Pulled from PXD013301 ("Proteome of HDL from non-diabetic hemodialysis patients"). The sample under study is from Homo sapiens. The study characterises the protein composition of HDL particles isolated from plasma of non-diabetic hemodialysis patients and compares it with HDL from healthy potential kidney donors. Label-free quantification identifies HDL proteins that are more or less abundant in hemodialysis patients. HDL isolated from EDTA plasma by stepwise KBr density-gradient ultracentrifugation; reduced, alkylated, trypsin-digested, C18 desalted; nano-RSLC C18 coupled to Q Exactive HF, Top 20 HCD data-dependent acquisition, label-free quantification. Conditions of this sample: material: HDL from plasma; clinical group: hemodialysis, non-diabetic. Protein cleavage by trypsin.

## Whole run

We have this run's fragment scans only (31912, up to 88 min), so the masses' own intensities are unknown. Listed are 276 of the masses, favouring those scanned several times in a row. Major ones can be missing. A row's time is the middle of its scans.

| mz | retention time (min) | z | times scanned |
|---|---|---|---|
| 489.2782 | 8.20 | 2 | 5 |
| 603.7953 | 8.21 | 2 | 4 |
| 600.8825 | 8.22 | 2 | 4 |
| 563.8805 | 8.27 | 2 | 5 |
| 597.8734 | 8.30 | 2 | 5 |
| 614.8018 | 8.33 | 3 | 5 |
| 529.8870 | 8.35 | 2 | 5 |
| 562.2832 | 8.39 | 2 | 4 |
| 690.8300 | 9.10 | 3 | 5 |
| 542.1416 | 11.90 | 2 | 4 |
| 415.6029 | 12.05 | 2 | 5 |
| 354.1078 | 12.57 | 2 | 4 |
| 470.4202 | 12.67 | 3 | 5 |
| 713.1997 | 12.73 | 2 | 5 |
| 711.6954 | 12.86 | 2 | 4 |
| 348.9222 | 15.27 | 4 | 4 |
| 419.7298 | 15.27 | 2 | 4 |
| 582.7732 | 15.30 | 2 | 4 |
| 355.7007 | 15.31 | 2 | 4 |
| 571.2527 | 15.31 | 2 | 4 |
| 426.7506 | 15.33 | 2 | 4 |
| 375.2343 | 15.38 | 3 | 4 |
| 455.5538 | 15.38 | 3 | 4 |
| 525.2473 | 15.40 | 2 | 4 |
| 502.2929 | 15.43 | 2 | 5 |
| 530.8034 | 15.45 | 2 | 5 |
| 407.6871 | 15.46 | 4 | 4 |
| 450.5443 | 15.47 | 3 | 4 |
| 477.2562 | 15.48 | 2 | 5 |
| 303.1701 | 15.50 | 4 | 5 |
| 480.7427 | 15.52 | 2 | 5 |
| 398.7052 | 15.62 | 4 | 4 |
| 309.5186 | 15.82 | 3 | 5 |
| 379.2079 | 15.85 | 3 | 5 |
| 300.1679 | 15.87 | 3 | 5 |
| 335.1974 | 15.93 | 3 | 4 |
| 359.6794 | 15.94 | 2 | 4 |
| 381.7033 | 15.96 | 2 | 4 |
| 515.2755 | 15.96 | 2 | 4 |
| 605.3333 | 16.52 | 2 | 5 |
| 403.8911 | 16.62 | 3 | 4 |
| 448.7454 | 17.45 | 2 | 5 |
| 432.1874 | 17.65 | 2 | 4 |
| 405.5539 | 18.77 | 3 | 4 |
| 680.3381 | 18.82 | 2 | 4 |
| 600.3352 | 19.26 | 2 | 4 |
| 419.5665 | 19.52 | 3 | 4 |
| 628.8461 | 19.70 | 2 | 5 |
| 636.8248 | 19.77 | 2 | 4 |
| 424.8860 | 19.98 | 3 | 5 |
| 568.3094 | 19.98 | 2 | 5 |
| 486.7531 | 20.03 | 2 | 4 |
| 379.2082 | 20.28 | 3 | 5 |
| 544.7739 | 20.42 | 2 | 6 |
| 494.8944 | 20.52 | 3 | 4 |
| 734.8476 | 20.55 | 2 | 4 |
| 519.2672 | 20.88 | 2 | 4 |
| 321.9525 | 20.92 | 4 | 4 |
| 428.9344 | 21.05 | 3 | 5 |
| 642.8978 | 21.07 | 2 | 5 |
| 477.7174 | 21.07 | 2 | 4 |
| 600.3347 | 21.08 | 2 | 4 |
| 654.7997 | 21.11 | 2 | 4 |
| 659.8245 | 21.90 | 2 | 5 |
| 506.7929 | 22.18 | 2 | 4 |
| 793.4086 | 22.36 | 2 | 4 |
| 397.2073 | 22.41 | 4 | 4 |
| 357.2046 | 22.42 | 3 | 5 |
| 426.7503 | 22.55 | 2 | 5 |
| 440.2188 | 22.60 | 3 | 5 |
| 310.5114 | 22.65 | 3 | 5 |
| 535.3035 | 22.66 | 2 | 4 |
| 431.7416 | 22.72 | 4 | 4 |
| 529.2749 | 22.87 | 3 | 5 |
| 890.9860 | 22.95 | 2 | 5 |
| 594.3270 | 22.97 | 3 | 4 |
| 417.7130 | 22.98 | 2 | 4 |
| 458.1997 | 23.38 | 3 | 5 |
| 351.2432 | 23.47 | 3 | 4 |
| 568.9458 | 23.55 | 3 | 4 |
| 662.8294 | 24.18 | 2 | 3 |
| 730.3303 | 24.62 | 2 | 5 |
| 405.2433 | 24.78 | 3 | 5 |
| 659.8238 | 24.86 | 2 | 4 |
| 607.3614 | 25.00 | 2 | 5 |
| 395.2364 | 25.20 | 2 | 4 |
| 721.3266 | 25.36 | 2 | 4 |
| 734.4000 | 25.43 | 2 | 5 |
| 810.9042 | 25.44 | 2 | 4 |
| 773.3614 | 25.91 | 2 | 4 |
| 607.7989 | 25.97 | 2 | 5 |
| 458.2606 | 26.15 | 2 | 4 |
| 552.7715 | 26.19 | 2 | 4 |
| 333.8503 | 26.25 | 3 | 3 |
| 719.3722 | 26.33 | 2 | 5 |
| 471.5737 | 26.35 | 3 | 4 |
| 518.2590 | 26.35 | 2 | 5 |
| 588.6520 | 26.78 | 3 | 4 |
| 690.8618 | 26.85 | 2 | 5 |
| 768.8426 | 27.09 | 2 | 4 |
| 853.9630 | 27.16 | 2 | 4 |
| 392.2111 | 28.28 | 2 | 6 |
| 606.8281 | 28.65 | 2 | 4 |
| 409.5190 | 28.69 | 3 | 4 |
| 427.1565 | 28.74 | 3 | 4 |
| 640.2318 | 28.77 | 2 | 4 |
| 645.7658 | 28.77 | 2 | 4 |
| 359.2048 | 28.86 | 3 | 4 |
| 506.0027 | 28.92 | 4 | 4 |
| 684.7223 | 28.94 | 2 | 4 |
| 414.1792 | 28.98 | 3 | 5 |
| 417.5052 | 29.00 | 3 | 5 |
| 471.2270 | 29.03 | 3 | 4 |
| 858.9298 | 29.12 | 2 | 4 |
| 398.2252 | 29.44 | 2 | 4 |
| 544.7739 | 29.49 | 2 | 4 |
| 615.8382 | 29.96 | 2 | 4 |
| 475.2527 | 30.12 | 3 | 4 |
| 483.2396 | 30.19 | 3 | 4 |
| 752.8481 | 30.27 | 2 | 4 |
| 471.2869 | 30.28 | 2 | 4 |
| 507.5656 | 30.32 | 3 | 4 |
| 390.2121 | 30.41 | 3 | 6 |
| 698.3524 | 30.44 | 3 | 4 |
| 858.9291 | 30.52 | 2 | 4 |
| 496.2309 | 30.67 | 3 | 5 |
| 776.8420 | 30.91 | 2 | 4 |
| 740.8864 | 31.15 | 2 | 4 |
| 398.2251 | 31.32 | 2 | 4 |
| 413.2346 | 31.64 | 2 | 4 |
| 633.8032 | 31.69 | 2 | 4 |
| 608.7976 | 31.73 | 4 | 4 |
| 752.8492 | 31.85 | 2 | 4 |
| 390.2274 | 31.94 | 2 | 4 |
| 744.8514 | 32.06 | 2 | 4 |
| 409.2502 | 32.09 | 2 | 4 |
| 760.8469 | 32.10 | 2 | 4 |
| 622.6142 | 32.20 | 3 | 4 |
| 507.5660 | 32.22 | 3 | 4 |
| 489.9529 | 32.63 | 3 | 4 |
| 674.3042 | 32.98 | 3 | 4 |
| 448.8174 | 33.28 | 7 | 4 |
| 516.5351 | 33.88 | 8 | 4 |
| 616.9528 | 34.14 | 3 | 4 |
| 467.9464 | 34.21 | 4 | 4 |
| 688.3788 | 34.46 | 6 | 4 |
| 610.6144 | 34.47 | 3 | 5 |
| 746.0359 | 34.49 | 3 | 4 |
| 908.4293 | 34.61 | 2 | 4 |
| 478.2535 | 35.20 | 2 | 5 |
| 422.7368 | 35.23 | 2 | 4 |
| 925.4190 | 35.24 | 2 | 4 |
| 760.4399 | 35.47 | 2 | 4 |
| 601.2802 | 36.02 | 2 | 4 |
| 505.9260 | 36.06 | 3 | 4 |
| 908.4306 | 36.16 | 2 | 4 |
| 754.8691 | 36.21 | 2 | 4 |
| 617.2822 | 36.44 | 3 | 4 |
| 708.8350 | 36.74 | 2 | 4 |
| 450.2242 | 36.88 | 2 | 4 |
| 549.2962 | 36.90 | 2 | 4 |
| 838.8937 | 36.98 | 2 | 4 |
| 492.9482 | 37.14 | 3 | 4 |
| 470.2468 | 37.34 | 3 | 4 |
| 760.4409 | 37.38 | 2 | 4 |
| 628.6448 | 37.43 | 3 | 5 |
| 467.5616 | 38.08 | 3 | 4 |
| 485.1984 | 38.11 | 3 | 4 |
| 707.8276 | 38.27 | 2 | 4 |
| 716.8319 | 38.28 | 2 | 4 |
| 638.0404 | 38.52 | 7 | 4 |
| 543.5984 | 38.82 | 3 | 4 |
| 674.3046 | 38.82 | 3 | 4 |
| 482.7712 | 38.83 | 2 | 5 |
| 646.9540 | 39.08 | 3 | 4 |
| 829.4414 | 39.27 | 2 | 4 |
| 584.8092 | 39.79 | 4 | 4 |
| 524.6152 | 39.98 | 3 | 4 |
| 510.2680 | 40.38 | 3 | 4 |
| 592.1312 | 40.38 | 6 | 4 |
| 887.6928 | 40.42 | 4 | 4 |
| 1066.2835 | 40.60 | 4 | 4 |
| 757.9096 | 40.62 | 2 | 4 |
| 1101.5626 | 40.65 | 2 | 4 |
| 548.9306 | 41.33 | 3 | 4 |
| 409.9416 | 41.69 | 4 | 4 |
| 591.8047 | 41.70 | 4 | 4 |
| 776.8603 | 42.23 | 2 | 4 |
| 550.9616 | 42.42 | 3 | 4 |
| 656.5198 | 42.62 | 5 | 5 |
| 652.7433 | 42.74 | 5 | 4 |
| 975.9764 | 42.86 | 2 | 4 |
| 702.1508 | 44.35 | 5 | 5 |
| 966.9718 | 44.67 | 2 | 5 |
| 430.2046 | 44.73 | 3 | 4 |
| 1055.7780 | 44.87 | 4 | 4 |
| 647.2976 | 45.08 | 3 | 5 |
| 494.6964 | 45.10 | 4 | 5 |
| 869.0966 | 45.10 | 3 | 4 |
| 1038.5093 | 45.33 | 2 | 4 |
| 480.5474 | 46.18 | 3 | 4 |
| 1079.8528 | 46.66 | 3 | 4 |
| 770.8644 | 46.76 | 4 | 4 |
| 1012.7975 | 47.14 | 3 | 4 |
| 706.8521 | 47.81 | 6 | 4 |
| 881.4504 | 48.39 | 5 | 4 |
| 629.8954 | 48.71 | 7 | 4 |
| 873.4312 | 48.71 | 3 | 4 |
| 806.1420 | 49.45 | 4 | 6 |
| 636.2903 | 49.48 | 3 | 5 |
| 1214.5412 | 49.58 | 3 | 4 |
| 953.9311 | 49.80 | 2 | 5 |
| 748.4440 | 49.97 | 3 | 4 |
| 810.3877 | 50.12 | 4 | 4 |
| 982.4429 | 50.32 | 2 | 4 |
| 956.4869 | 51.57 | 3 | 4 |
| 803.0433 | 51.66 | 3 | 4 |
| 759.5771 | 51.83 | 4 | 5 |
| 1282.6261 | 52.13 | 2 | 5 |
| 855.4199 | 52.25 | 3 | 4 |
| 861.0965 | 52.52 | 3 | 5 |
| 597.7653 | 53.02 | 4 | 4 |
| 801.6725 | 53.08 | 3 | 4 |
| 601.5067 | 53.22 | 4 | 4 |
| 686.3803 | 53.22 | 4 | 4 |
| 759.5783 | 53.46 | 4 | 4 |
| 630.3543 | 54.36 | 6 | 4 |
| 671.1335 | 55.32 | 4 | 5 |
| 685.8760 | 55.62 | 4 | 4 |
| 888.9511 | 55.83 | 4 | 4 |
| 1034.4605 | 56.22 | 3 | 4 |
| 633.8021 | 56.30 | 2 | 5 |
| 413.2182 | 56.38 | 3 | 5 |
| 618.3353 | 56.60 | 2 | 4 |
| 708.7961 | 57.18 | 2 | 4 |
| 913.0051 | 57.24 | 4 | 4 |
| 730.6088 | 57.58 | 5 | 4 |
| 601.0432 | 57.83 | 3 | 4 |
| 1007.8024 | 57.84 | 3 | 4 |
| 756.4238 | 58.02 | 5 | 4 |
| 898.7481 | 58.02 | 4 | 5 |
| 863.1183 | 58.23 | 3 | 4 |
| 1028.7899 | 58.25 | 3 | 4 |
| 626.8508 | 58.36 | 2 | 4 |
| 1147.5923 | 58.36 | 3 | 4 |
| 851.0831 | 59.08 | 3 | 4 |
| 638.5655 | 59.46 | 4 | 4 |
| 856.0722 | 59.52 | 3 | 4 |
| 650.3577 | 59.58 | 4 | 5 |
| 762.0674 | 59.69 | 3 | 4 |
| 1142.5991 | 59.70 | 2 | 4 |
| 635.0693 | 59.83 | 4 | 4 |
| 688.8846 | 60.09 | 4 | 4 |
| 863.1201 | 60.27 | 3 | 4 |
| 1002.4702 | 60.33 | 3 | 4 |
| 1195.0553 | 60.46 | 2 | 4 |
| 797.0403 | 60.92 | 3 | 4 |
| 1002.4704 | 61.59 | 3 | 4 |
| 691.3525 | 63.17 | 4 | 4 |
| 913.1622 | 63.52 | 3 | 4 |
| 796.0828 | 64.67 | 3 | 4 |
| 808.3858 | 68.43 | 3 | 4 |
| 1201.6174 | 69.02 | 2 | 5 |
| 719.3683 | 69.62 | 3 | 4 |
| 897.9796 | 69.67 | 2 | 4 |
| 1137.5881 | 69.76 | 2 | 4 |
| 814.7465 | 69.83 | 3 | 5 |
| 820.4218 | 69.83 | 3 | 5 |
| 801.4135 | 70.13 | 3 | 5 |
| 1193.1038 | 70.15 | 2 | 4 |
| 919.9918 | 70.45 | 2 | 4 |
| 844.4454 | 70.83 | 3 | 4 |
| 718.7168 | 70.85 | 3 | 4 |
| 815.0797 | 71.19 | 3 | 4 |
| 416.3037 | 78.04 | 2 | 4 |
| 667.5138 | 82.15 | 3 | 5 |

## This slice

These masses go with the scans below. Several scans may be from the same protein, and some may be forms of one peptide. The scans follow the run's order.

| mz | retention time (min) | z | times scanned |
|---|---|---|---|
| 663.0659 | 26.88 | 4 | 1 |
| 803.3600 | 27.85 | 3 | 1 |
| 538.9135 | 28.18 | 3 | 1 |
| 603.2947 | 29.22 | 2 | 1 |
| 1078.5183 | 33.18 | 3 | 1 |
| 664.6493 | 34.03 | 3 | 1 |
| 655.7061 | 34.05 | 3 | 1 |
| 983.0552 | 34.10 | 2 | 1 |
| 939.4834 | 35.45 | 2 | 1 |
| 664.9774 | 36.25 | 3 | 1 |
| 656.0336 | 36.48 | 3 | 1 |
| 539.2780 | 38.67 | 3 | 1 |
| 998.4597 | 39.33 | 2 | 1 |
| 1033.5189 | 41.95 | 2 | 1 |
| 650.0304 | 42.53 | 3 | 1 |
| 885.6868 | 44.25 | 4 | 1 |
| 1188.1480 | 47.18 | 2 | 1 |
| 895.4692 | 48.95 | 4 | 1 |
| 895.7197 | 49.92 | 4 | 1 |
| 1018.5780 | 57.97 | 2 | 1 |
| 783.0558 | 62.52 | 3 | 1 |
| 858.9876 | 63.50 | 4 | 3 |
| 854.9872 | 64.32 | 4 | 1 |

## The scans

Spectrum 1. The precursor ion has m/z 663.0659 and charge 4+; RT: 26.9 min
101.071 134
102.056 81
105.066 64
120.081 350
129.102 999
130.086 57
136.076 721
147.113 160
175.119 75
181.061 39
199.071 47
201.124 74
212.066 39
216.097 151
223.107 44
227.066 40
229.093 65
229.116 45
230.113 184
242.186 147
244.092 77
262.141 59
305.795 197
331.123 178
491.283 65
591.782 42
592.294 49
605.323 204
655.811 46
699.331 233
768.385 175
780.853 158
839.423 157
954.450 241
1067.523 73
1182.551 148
Fragment matches:
147.113: y1
262.141: y2
491.283: y4
605.323: y5
768.385: y6
839.423: y7
954.450: y8
1067.523: y9
1182.551: y10
591.782: y10++
655.811: y11++
699.331: y12++
780.853: y13++
242.186: b2
129.102: y1-H2O
130.086: y1-NH3
201.124: internal DL-CO
216.097: internal SQ
229.093: internal NN
229.116: internal DL
230.113: internal TQ
244.092: internal NE
331.123: internal SQD
101.071: immonium Q
102.056: immonium E
120.081: immonium F
136.076: immonium Y
Peptide matches:
1. LKTQFNNNEYSQDLDAYNTKDK, 99%

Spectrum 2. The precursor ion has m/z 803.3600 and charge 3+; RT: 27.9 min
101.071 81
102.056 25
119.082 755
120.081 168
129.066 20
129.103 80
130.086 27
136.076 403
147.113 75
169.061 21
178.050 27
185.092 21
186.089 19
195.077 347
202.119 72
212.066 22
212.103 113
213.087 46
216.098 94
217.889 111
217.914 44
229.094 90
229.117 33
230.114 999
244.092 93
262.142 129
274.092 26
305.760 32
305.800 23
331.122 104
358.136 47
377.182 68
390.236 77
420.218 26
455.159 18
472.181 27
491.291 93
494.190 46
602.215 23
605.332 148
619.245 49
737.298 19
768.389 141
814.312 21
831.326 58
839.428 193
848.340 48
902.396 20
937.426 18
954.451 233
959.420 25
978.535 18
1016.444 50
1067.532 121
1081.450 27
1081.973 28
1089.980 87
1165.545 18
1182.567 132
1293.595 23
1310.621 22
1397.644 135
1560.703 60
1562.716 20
Relative to scan 1, the neutral mass is about 241.18 Da lighter. The peaks in common include scan 1's y2, y4, y5, y6, y7, y8, y9 and y10.
Fragment matches:
147.113: y1
262.142: y2
390.236: y3
491.291: y4
605.332: y5
768.389: y6
839.428: y7
420.218: y7++
954.451: y8
1067.532: y9
1182.567: y10
1310.621: y11
1397.644: y12
1560.703: y13
902.396: y15++
959.420: y16++
1016.444: y17++
1089.980: y18++
230.114: b2
377.182: b3
848.340: b7
129.103: y1-H2O
130.086: y1-NH3
937.426: y8-NH3
1165.545: y10-NH3
1293.595: y11-NH3
1081.450: y18-NH3++
212.103: b2-H2O
213.087: b2-NH3
831.326: b7-NH3
202.119: a2
216.098: internal SQ
229.094: internal NN
229.117: internal DL
244.092: internal NE
331.122: internal SQD
358.136: internal NNE
472.181: internal NNNE
494.190: internal NEYS
101.071: immonium Q
102.056: immonium E
120.081: immonium F
136.076: immonium Y
Peptide matches:
1. TQFNNNEYSQDLDAYNTKDK, 99%

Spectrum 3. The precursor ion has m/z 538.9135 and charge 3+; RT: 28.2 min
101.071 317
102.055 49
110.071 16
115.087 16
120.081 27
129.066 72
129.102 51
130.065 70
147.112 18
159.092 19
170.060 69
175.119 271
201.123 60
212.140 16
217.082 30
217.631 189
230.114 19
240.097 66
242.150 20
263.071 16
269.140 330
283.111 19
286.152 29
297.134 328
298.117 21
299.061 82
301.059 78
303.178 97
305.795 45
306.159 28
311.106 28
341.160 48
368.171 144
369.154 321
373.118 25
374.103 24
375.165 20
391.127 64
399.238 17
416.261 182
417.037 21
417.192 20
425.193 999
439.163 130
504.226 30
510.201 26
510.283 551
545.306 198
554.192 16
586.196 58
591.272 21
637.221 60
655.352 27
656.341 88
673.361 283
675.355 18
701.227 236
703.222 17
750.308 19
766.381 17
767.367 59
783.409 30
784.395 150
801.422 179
Fragment matches:
175.119: y1
303.178: y2
416.261: y3
545.306: y4
673.361: y5
801.422: y6
311.106: b2
439.163: b3
586.196: b4
701.227: b5
286.152: y2-NH3
399.238: y3-NH3
655.352: y5-H2O
656.341: y5-NH3
783.409: y6-H2O
784.395: y6-NH3
375.165: b3-CH4SO
750.308: b6-CH4SO
283.111: a2
391.127: internal QM[Oxidation]D
554.192: internal YQM[Oxidation]D
101.071: immonium Q
102.055: immonium E
Peptide matches:
1. M[Oxidation]YQM[Oxidation]DIQQELQR, 99%

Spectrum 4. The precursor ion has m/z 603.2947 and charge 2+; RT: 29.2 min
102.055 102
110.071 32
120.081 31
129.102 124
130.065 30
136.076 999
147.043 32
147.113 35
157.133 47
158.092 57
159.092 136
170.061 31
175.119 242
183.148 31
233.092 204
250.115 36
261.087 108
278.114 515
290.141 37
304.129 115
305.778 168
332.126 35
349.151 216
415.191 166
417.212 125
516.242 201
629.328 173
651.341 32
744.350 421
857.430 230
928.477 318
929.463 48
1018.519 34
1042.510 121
Fragment matches:
147.113: y1
415.191: y4
516.242: y5
629.328: y6
744.350: y7
857.430: y8
928.477: y9
1042.510: y10
278.114: b2
349.151: b3
129.102: y1-H2O
261.087: b2-NH3
332.126: b3-NH3
250.115: a2
136.076: immonium Y
Peptide matches:
1. YNALDLTN[Ammonia-loss]NGK, 35%
2. YNALDLTNN[Ammonia-loss]GK, 35%
These differ only in where the modification sits.

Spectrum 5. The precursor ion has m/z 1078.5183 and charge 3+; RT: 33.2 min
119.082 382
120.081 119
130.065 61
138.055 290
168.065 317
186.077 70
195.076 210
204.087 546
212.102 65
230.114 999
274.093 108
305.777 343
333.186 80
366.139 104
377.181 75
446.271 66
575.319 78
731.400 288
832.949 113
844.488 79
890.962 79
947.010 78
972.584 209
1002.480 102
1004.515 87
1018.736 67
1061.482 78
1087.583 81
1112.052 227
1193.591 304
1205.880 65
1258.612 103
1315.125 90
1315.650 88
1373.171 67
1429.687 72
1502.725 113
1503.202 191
Against scan 2, this peptide measures about 825.47 Da heavier. Recurring here: scan 2's b2 and b3. Moved by the same mass, divided by the ion's charge: scan 2's y1 to 972.584 (y9 here), y7++ to 832.949 (y15++ here), y15++ to 1315.125 (y23++ here), y18++ to 1502.725 (y26++ here).
Fragment matches:
333.186: y3
446.271: y4
575.319: y5
731.400: y7
844.488: y8
972.584: y9
832.949: y15++
947.010: y17++
1004.515: y18++
1112.052: y20++
1193.591: y21++
1315.125: y23++
1502.725: y26++
230.114: b2
377.181: b3
212.102: b2-H2O
120.081: immonium F
Peptide matches:
1. TQFNNNEYSQDLDAYNTKDKIGVELTGR, 99%

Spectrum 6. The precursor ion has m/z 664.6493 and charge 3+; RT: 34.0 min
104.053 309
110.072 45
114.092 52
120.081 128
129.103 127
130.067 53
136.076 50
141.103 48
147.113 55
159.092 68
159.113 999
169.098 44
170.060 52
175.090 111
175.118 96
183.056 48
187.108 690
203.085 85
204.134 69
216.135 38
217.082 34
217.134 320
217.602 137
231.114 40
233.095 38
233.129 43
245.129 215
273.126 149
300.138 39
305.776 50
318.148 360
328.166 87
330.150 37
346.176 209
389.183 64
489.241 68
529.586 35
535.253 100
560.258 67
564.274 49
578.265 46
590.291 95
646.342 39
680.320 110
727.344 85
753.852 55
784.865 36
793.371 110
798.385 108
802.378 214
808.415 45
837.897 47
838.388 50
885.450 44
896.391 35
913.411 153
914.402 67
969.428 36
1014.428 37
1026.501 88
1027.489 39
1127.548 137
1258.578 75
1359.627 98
Fragment matches:
147.113: y1
204.134: y2
489.241: y5
245.129: y5++
590.291: y6
727.344: y7
798.385: y8
913.411: y9
1026.501: y10
1127.548: y11
564.274: y11++
1258.578: y12
1359.627: y13
680.320: y13++
753.852: y14++
802.378: y15++
187.108: b2
318.148: b3
389.183: b4
837.897: b16++
129.103: y1-H2O
896.391: y9-NH3
793.371: y15-H2O++
169.098: b2-H2O
300.138: b3-H2O
914.402: b18-H2O++
159.113: a2
175.090: internal MA-CO
203.085: internal MA
231.114: internal VM
233.095: internal TM
328.166: internal PFT-H2O
346.176: internal PFT
578.265: internal PFTMT
104.053: immonium M
110.072: immonium H
120.081: immonium F
Peptide matches:
1. SVMAPFTMTIDAHTNGNGK, 99%

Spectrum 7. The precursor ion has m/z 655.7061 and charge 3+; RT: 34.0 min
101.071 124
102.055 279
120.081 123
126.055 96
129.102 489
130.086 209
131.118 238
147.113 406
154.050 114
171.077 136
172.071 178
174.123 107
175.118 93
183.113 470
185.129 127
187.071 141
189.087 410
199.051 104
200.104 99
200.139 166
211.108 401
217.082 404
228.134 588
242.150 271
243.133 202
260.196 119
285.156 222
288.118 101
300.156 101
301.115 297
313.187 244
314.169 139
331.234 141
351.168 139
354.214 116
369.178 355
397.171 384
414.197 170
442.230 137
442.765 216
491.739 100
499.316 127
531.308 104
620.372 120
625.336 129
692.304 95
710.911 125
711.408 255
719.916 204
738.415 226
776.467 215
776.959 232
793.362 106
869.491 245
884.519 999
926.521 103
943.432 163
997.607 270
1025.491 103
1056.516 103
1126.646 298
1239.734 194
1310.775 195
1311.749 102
Fragment matches:
147.113: y1
260.196: y2
331.234: y3
531.308: y5
884.519: y8
442.765: y8++
997.607: y9
1126.646: y10
1239.734: y11
620.372: y11++
1310.775: y12
719.916: y13++
776.467: y14++
869.491: y16++
926.521: y17++
228.134: b2
285.156: b3
414.197: b4
129.102: y1-H2O
130.086: y1-NH3
710.911: y13-H2O++
711.408: y13-NH3++
211.108: b2-NH3
397.171: b4-NH3
200.139: a2
172.071: internal NG
185.129: internal AL
187.071: internal GE
200.104: internal QA
242.150: internal IQ
243.133: internal EI
300.156: internal GEI
301.115: internal NGE
313.187: internal IQA
314.169: internal ALE
354.214: internal PQK
442.230: internal EIQA
101.071: immonium Q
102.055: immonium E
Peptide matches:
1. LNGEIQALELPQKAEALK, 99%

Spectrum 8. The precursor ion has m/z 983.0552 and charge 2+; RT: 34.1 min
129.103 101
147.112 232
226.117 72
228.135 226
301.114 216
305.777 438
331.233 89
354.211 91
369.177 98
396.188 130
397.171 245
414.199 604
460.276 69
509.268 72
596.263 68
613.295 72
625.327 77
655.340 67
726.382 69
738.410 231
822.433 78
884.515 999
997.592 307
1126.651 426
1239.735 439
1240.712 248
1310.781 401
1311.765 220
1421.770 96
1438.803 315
Same neutral mass as scan 7, in a different charge state and at about the same time. Shared peaks include scan 7's b4, y1, y3, y8, y9, y10, y11 and y12.
Fragment matches:
147.112: y1
331.233: y3
460.276: y4
884.515: y8
997.592: y9
1126.651: y10
1239.735: y11
1310.781: y12
1438.803: y13
228.135: b2
414.199: b4
655.340: b6
726.382: b7
129.103: y1-H2O
396.188: b4-H2O
397.171: b4-NH3
509.268: b5-H2O
822.433: b8-NH3
226.117: internal PQ
301.114: internal NGE
354.211: internal PQK
625.327: internal PQKAEA
Peptide matches:
1. LNGEIQALELPQKAEALK, 99%

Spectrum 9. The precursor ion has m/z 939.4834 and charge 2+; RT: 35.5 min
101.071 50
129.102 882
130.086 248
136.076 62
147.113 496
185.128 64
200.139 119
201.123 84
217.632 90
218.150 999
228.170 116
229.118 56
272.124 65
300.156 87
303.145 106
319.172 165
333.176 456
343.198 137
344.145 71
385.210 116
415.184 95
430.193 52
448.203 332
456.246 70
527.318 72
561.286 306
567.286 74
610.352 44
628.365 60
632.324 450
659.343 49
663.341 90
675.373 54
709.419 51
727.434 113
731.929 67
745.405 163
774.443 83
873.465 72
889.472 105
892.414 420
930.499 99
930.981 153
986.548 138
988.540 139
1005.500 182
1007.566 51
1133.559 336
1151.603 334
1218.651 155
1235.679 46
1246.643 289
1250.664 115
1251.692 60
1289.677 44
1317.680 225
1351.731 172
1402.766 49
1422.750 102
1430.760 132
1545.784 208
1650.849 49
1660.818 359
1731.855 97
Fragment matches:
147.113: y1
218.150: y2
333.176: y3
448.203: y4
561.286: y5
632.324: y6
745.405: y7
873.465: y8
986.548: y9
663.341: b5
892.414: b7
1005.500: b8
1133.559: b9
567.286: b9++
1246.643: b10
1317.680: b11
659.343: b11++
1430.760: b12
1545.784: b13
1660.818: b14
1731.855: b15
129.102: y1-H2O
130.086: y1-NH3
200.139: y2-H2O
201.123: y2-NH3
430.193: y4-H2O
303.145: b2-NH3
1218.651: a10
1289.677: a11
1402.766: a12
185.128: internal IA
229.118: internal DI
300.156: internal ALD
344.145: internal LDD
415.184: internal ALDD
101.071: immonium Q
136.076: immonium Y
Peptide matches:
1. YRITENDIQIALDDAK, 99%
Likely interfering peptide: VKDLATVYVDVLKDSGR (2+), giving b2 228.170, y3 319.172, b3 343.198, b5 527.318, b6 628.365, y6 675.373, b7 727.434, y7 774.443, y8 889.472, y9 988.540, y10 1151.603, y11 1250.664, y13 1422.750

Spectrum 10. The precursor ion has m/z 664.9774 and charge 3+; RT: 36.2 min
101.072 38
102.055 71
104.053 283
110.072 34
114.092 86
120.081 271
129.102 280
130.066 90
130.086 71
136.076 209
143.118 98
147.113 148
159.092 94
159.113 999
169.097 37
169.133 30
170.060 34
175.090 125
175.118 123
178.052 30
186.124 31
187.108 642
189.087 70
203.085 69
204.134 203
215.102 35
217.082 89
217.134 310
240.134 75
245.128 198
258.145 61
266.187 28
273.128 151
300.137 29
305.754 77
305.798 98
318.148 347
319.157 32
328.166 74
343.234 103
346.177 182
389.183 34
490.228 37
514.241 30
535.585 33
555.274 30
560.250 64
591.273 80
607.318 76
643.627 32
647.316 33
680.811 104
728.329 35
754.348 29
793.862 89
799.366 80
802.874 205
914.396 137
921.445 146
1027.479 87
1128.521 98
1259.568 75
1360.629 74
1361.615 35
Relative to scan 6, this peptide measures about 0.98 Da heavier. Shared peaks include scan 6's b2, b3, b4, y1 and y2. Shifted by that mass: scan 6's y5 to 490.228, y6 to 591.273, y7 to 728.329, y8 to 799.366, y9 to 914.396.
Fragment matches:
147.113: y1
204.134: y2
319.157: y3
490.228: y5
591.273: y6
728.329: y7
799.366: y8
914.396: y9
1027.479: y10
514.241: y10++
1128.521: y11
1259.568: y12
1360.629: y13
680.811: y13++
754.348: y14++
802.874: y15++
187.108: b2
318.148: b3
389.183: b4
129.102: y1-H2O
130.086: y1-NH3
186.124: y2-H2O
793.862: y15-H2O++
169.097: b2-H2O
300.137: b3-H2O
159.113: a2
175.090: internal MA-CO
203.085: internal MA
217.134: internal PF-CO
245.128: internal PF
328.166: internal PFT-H2O
346.177: internal PFT
104.053: immonium M
110.072: immonium H
120.081: immonium F
Peptide matches:
1. SVMAPFTMTIDAHTNGN[Deamidated]GK, 95%
2. SVMAPFTMTIDAHTN[Deamidated]GNGK, 5%
These differ only in where the modification sits.

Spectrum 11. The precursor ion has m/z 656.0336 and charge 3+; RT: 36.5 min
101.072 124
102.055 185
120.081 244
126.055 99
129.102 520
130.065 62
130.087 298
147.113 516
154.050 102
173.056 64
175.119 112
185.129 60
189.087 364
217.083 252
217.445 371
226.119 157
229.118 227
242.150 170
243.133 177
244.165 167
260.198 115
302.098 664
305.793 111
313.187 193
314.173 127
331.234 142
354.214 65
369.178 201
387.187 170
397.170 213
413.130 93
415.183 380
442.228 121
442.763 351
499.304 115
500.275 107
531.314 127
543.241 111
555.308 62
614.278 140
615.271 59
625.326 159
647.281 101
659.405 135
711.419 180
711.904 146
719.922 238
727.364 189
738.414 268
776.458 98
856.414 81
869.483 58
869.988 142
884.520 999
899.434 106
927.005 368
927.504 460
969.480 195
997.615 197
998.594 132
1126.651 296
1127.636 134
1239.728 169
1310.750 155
Compared with scan 7, this peptide measures about 0.98 Da heavier. Recurring here: that scan's y8++, y9, y10, y11, y12, y13++, y14++ and y16++. Moved by the same mass, divided by the ion's charge: scan 7's b2 to 229.118, b4 to 415.183, y17++ to 927.005.
Fragment matches:
147.113: y1
260.198: y2
331.234: y3
531.314: y5
659.405: y6
884.520: y8
442.763: y8++
997.615: y9
499.304: y9++
1126.651: y10
1239.728: y11
1310.750: y12
719.922: y13++
776.458: y14++
869.483: y16++
927.005: y17++
229.118: b2
415.183: b4
727.364: b7
969.480: b9
129.102: y1-H2O
130.087: y1-NH3
555.308: y10-NH3++
397.170: b4-H2O
387.187: a4
173.056: internal N[Deamidated]G
185.129: internal AL
226.119: internal PQ
242.150: internal IQ
243.133: internal EI
302.098: internal N[Deamidated]GE
313.187: internal IQA
314.173: internal ALE
354.214: internal PQK
442.228: internal EIQA
625.326: internal PQKAEA
101.072: immonium Q
102.055: immonium E
927.504: y17++ 13C
Peptide matches:
1. LN[Deamidated]GEIQALELPQKAEALK, 99%

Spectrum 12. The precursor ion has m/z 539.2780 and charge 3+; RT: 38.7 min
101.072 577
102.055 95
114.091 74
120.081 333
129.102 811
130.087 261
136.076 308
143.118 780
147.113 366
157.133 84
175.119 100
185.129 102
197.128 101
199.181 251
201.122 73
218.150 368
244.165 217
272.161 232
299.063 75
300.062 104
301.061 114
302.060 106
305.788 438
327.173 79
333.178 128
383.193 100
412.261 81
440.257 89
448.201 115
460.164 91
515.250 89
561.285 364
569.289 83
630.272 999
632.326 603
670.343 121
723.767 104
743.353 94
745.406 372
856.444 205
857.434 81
Relative to scan 9, the neutral mass is about 262.14 Da lighter. The peaks in common include that scan's y1, y2, y3, y4, y5, y6 and y7. Moved by the same mass: that scan's b7 to 630.272 (b5 here), b8 to 743.353 (b6 here).
Fragment matches:
147.113: y1
218.150: y2
333.178: y3
448.201: y4
561.285: y5
632.326: y6
745.406: y7
272.161: b2
515.250: b4
630.272: b5
743.353: b6
129.102: y1-H2O
130.087: y1-NH3
201.122: y2-NH3
856.444: y8-NH3
383.193: b3-H2O
143.118: a1
244.165: a2
157.133: internal IA-CO
185.129: internal IA
460.164: internal TEND
101.072: immonium Q
102.055: immonium E
Peptide matches:
1. [Carbamidomethyl]-ITENDIQIALDDAK, 70%

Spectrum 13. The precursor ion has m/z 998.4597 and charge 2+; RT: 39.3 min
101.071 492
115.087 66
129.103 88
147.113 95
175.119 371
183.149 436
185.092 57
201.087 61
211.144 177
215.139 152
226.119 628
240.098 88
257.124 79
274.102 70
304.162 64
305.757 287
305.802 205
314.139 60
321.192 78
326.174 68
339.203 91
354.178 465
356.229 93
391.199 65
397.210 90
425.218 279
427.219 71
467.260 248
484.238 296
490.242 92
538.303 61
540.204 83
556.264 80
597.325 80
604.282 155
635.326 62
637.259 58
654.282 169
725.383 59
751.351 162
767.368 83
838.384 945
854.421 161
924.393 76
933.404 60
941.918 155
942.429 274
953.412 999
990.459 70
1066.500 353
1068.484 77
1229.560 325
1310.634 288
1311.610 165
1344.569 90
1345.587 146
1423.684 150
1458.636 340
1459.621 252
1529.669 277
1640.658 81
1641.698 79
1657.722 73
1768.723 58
Fragment matches:
175.119: y1
304.162: y2
490.242: y3
604.282: y4
751.351: y5
838.384: y6
953.412: y7
1066.500: y8
1229.560: y9
1344.569: y10
1458.636: y11
1529.669: y12
1657.722: y13
941.918: y15++
211.144: b2
339.203: b3
467.260: b4
538.303: b5
767.368: b7
933.404: y15-NH3++
321.192: b3-H2O
183.149: a2
226.119: internal PQ
257.124: internal QQ
354.178: internal PQQ
654.282: internal PQQAND
101.071: immonium Q
Peptide matches:
1. LPQQANDYLN[Deamidated]SFNWER, 99%

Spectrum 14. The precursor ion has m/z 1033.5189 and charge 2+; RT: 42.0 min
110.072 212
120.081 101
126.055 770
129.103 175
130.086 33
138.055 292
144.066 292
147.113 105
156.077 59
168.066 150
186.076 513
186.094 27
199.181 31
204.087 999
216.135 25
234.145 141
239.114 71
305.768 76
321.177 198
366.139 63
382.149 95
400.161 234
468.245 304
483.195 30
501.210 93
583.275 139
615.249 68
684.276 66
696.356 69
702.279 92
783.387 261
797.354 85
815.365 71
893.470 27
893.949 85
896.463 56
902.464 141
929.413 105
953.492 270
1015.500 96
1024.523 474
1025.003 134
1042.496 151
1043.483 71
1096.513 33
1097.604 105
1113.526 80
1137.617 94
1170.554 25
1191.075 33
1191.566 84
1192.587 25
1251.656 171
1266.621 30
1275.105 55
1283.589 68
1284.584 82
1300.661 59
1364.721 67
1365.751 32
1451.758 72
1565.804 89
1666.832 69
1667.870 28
Fragment matches:
147.113: y1
234.145: y2
321.177: y3
468.245: y4
583.275: y5
696.356: y6
783.387: y7
896.463: y8
953.492: y9
1024.523: y10
1137.617: y11
1251.656: y12
1364.721: y13
1451.758: y14
1565.804: y15
1666.832: y16
902.464: y17++
400.161: b3
501.210: b4
615.249: b5
702.279: b6
815.365: b7
929.413: b8
1042.496: b9
1113.526: b10
1170.554: b11
129.103: y1-H2O
130.086: y1-NH3
216.135: y2-H2O
893.470: y17-H2O++
893.949: y17-NH3++
382.149: b3-H2O
483.195: b4-H2O
684.276: b6-H2O
797.354: b7-H2O
1096.513: b10-NH3
1266.621: b12-NH3
1025.003: prec-NH3++
239.114: internal HT
110.072: immonium H
120.081: immonium F
Peptide matches:
1. FDHTNSLNIAGLSLDFSSK, 90%

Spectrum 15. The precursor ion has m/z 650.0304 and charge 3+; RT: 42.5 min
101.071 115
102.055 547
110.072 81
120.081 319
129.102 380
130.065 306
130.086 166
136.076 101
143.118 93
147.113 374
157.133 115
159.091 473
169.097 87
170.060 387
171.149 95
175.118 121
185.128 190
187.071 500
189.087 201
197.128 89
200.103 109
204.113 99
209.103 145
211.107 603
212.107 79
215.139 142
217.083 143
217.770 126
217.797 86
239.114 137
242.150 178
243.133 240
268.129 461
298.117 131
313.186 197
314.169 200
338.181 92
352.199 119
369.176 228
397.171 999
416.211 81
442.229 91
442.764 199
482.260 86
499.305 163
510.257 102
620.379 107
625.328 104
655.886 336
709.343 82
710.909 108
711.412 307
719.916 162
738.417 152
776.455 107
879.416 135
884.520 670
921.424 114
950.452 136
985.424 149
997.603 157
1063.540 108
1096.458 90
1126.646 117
Compared with scan 8, the neutral mass is about 17.03 Da lighter. Shared peaks include scan 8's y1, y8, y9 and y10. Shifted by that mass: that scan's b2 to 211.107, b4 to 397.171.
Fragment matches:
147.113: y1
884.520: y8
442.764: y8++
997.603: y9
499.305: y9++
1126.646: y10
655.886: y12++
719.916: y13++
776.455: y14++
211.107: b2
268.129: b3
397.171: b4
510.257: b5
129.102: y1-H2O
130.086: y1-NH3
710.909: y13-H2O++
369.176: a4
482.260: a5
313.186: internal IQA
314.169: internal ALE
442.229: internal EIQA
625.328: internal PQKAEA
101.071: immonium Q
102.055: immonium E
Peptide matches:
1. LN[Ammonia-loss]GEIQALELPQKAEALK, 75%

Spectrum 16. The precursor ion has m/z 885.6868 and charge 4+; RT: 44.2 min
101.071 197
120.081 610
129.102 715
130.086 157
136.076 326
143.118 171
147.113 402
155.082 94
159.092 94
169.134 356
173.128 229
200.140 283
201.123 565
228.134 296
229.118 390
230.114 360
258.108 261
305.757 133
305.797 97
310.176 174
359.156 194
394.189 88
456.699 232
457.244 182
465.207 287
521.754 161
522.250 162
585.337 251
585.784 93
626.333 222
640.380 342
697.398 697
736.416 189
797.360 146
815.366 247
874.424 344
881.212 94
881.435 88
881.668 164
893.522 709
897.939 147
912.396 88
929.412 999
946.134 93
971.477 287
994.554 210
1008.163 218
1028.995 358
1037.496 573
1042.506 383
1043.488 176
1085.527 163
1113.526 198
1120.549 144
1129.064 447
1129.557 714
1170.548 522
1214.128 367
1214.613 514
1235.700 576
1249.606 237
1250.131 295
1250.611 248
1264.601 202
Against scan 14, the neutral mass is about 1473.69 Da heavier. Shared peaks include that scan's b7, b8, b9, b10, b11 and y1.
Fragment matches:
147.113: y1
310.176: y2
457.244: y3
585.337: y4
874.424: y7
1037.496: y8
1264.601: y10
897.939: y15++
971.477: y16++
1028.995: y17++
1085.527: y18++
1129.064: y19++
1214.128: y21++
1249.606: y22++
815.366: b7
929.412: b8
465.207: b8++
1042.506: b9
521.754: b9++
1113.526: b10
1170.548: b11
585.784: b11++
129.102: y1-H2O
130.086: y1-NH3
1120.549: y19-NH3++
797.360: b7-H2O
912.396: b8-NH3
456.699: b8-NH3++
1129.557: b21-H2O++
881.435: prec-NH3++++
173.128: internal SL-CO
200.140: internal LN-CO
201.123: internal SL
228.134: internal LN
229.118: internal LD
120.081: immonium F
136.076: immonium Y
Peptide matches:
1. FDHTNSLNIAGLSLDFSSKLDNIYSSDKFYK, 99%

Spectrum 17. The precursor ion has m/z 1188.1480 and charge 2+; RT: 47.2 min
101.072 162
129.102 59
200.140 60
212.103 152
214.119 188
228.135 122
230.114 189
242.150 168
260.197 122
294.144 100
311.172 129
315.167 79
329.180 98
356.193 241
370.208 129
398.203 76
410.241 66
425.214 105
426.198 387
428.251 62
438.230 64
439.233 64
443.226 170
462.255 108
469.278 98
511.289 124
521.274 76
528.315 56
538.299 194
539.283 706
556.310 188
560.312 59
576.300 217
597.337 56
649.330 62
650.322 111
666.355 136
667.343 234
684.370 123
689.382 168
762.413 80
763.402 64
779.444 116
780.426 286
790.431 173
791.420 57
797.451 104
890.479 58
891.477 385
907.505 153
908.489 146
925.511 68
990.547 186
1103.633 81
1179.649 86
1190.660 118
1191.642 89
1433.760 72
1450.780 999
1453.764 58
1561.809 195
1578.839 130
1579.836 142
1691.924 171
Fragment matches:
260.197: y2
462.255: y4
576.300: y5
689.382: y6
790.431: y7
891.477: y8
990.547: y9
1103.633: y10
1190.660: y11
1450.780: y13
1578.839: y14
1691.924: y15
230.114: b2
329.180: b3
443.226: b4
556.310: b5
684.370: b6
797.451: b7
925.511: b8
129.102: y1-H2O
1433.760: y13-NH3
1561.809: y14-NH3
212.103: b2-H2O
311.172: b3-H2O
425.214: b4-H2O
426.198: b4-NH3
538.299: b5-H2O
539.283: b5-NH3
666.355: b6-H2O
667.343: b6-NH3
779.444: b7-H2O
780.426: b7-NH3
907.505: b8-H2O
908.489: b8-NH3
101.072: a1
528.315: a5
200.140: internal NL-CO
214.119: internal VN
228.135: internal NL
242.150: internal LQ
315.167: internal TVN
356.193: internal NLQ
370.208: internal QLQ
428.251: internal TVNL
469.278: internal NLQL
560.312: internal PYSLV
1579.836: y14 13C
Peptide matches:
1. QTVNLQLQPYSLVTTLNSDLK, 99%

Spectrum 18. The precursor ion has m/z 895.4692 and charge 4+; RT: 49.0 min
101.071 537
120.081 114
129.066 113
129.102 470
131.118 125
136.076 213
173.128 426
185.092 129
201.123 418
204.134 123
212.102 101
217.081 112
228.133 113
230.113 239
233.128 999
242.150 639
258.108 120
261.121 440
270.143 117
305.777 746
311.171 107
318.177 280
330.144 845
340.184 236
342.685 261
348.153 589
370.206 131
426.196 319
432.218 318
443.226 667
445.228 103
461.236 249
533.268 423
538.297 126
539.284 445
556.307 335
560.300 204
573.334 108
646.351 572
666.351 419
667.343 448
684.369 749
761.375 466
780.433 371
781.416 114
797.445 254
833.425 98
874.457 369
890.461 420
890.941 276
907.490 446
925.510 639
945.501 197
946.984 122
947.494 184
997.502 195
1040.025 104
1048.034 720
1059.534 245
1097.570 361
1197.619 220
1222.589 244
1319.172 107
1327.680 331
Relative to scan 17, the neutral mass is about 1203.57 Da heavier. Recurring here: that scan's b2, b4, b5, b6, b7 and b8.
Fragment matches:
204.134: y2
318.177: y3
432.218: y4
533.268: y5
646.351: y6
761.375: y7
874.457: y8
945.501: y9
1059.534: y10
1222.589: y11
833.425: y15++
946.984: y17++
997.502: y18++
1048.034: y19++
1097.570: y20++
1197.619: y22++
1327.680: y24++
230.113: b2
443.226: b4
556.307: b5
684.369: b6
797.445: b7
925.510: b8
129.102: y1-H2O
1319.172: y24-NH3++
212.102: b2-H2O
311.171: b3-H2O
426.196: b4-NH3
538.297: b5-H2O
539.284: b5-NH3
666.351: b6-H2O
667.343: b6-NH3
780.433: b7-NH3
907.490: b8-H2O
101.071: a1
173.128: internal TV-CO
201.123: internal TV
228.133: internal NL
233.128: internal PY-CO
242.150: internal LQ
261.121: internal PY
330.144: internal PYS-H2O
348.153: internal PYS
370.206: internal QLQ
461.236: internal PYSL
136.076: immonium Y
947.494: y17++ 13C
Peptide matches:
1. QTVNLQLQPYSLVTTLNSDLKYNALDLTNNGK, 99%

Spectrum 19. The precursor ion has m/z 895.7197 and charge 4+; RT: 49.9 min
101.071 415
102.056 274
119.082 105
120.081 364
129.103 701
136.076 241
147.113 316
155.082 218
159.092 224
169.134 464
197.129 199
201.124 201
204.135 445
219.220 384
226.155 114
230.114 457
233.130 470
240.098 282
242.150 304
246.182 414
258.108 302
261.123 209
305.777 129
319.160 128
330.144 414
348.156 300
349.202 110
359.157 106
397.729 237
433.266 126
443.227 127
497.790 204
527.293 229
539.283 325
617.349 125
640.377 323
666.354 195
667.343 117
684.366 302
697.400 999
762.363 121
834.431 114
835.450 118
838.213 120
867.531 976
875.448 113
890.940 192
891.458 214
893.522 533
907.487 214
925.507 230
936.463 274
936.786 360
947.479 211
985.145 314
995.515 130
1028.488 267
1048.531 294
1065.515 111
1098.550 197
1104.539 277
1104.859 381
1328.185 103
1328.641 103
Relative to scan 18, this peptide measures about 1.00 Da heavier. The peaks in common include that scan's b2, b4, b6, b8 and y2. Moved by the same mass, divided by the ion's charge: that scan's y7 to 762.363, y8 to 875.448, y17++ to 947.479, y19++ to 1048.531, y24++ to 1328.185.
Fragment matches:
147.113: y1
204.135: y2
319.160: y3
762.363: y7
875.448: y8
890.940: y16++
947.479: y17++
1048.531: y19++
1328.185: y24++
230.114: b2
443.227: b4
684.366: b6
925.507: b8
129.103: y1-H2O
539.283: b5-NH3
666.354: b6-H2O
667.343: b6-NH3
907.487: b8-H2O
101.071: a1
891.458: prec-NH3++++
330.144: internal PYS-H2O
348.156: internal PYS
136.076: immonium Y
Peptide matches:
1. QTVNLQLQPYSLVTTLNSDLKYNALDLTNN[Deamidated]GK, 90%

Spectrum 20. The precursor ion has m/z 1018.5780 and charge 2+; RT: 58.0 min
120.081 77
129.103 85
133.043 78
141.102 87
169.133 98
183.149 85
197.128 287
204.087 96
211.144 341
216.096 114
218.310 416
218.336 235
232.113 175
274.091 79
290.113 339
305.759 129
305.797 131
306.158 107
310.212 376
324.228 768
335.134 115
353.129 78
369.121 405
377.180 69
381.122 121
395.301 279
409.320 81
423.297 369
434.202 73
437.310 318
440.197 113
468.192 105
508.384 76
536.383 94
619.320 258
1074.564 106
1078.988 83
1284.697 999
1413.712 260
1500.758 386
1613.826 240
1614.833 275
Fragment matches:
306.158: y2
619.320: y5
1074.564: y9
1284.697: y11
1500.758: y13
1613.826: y14
197.128: b2
310.212: b3
423.297: b4
536.383: b5
169.133: a2
395.301: a4
508.384: a5
324.228: internal PLL
437.310: internal PLLL
1614.833: y14 13C
Peptide matches:
1. VPLLLSEPINIIDALEMR, 90%

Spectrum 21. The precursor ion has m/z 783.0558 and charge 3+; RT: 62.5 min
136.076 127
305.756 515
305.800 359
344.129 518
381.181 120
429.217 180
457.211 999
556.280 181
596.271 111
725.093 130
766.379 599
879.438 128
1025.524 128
Fragment matches:
381.181: y3
596.271: y6
766.379: y8
344.129: b3
457.211: b4
556.280: b5
429.217: a4
Peptide matches:
1. C[Pyro-carbamidomethyl]SLLVLENELNAELGLSGASM[Oxidation]K, 40%

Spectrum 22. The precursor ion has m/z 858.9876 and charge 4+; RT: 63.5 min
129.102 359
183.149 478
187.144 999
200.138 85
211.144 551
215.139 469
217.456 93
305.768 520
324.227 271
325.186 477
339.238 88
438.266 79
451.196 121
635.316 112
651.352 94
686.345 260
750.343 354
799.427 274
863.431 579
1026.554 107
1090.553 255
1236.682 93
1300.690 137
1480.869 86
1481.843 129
Fragment matches:
451.196: y3
635.316: y5
750.343: y6
863.431: y7
1090.553: y9
1300.690: y11
215.139: b2
1480.869: b14
686.345: y6-CH4SO
799.427: y7-CH4SO
1026.554: y9-CH4SO
187.144: a2
183.149: internal PI-CO
211.144: internal PI
324.227: internal PLL
325.186: internal PIN
339.238: internal PIK
Peptide matches:
1. TLADLTLLDSPIKVPLLLSEPINIIDALEM[Oxidation]R, 90%

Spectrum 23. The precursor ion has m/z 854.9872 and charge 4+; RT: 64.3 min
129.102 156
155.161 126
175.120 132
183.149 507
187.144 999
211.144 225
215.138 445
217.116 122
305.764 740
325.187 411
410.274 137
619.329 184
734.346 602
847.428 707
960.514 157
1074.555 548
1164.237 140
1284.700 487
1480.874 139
Against scan 22, this peptide measures about 16.00 Da lighter. Recurring here: scan 22's b2 and b14. Shifted by that mass: scan 22's y5 to 619.329, y6 to 734.346, y7 to 847.428, y9 to 1074.555, y11 to 1284.700.
Fragment matches:
175.120: y1
619.329: y5
734.346: y6
847.428: y7
960.514: y8
1074.555: y9
1284.700: y11
215.138: b2
1480.874: b14
187.144: a2
183.149: internal PI-CO
211.144: internal PI
325.187: internal PIN
Peptide matches:
1. TLADLTLLDSPIKVPLLLSEPINIIDALEMR, 90%

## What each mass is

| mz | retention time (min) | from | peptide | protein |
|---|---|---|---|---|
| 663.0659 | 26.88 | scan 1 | LKTQFNNNEYSQDLDAYNTKDK | APOB |
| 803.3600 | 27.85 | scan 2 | TQFNNNEYSQDLDAYNTKDK | APOB |
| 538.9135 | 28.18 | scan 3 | M[Oxidation]YQM[Oxidation]DIQQELQR | APOB |
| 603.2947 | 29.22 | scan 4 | YNALDLTN[Ammonia-loss]NGK (only a guess) | APOB, if the peptide is right |
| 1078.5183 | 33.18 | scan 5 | TQFNNNEYSQDLDAYNTKDKIGVELTGR | APOB |
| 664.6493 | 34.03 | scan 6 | SVMAPFTMTIDAHTNGNGK | APOB |
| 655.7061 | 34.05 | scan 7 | LNGEIQALELPQKAEALK | APOB |
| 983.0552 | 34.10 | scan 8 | LNGEIQALELPQKAEALK | APOB |
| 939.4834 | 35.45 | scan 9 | YRITENDIQIALDDAK | APOB |
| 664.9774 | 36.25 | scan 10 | SVMAPFTMTIDAHTNGN[Deamidated]GK (site uncertain) | APOB |
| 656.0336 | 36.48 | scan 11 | LN[Deamidated]GEIQALELPQKAEALK | APOB |
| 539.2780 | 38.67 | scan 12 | [Carbamidomethyl]-ITENDIQIALDDAK (uncertain) | APOB, if the peptide is right |
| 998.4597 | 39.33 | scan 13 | LPQQANDYLN[Deamidated]SFNWER | APOB |
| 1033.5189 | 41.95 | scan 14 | FDHTNSLNIAGLSLDFSSK | APOB |
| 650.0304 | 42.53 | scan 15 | LN[Ammonia-loss]GEIQALELPQKAEALK (uncertain) | APOB, if the peptide is right |
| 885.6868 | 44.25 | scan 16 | FDHTNSLNIAGLSLDFSSKLDNIYSSDKFYK | APOB |
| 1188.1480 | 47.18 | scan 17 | QTVNLQLQPYSLVTTLNSDLK | APOB |
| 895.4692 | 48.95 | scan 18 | QTVNLQLQPYSLVTTLNSDLKYNALDLTNNGK | APOB |
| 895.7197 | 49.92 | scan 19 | QTVNLQLQPYSLVTTLNSDLKYNALDLTNN[Deamidated]GK | APOB |
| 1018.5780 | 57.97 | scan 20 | VPLLLSEPINIIDALEMR | APOB |
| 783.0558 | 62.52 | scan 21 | C[Pyro-carbamidomethyl]SLLVLENELNAELGLSGASM[Oxidation]K (only a guess) | APOB, if the peptide is right |
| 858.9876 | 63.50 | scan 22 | TLADLTLLDSPIKVPLLLSEPINIIDALEM[Oxidation]R | APOB |
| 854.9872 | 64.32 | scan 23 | TLADLTLLDSPIKVPLLLSEPINIIDALEMR | APOB |

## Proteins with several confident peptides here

- Scans 1, 2, 3, 5, 6, 7, 8, 9, 10, 11, 13, 14, 16, 17, 18, 19, 20, 22 and 23: 14 peptides of Apolipoprotein B-100 (APOB, P04114). These scans cover residues 1751-1813, 1898-1916, 1983-2043, 2118-2133, 2149-2164, 2450-2467 and 2523-2534 of its 4563 residues. Scans 4, 12, 15 and 21 may belong here too.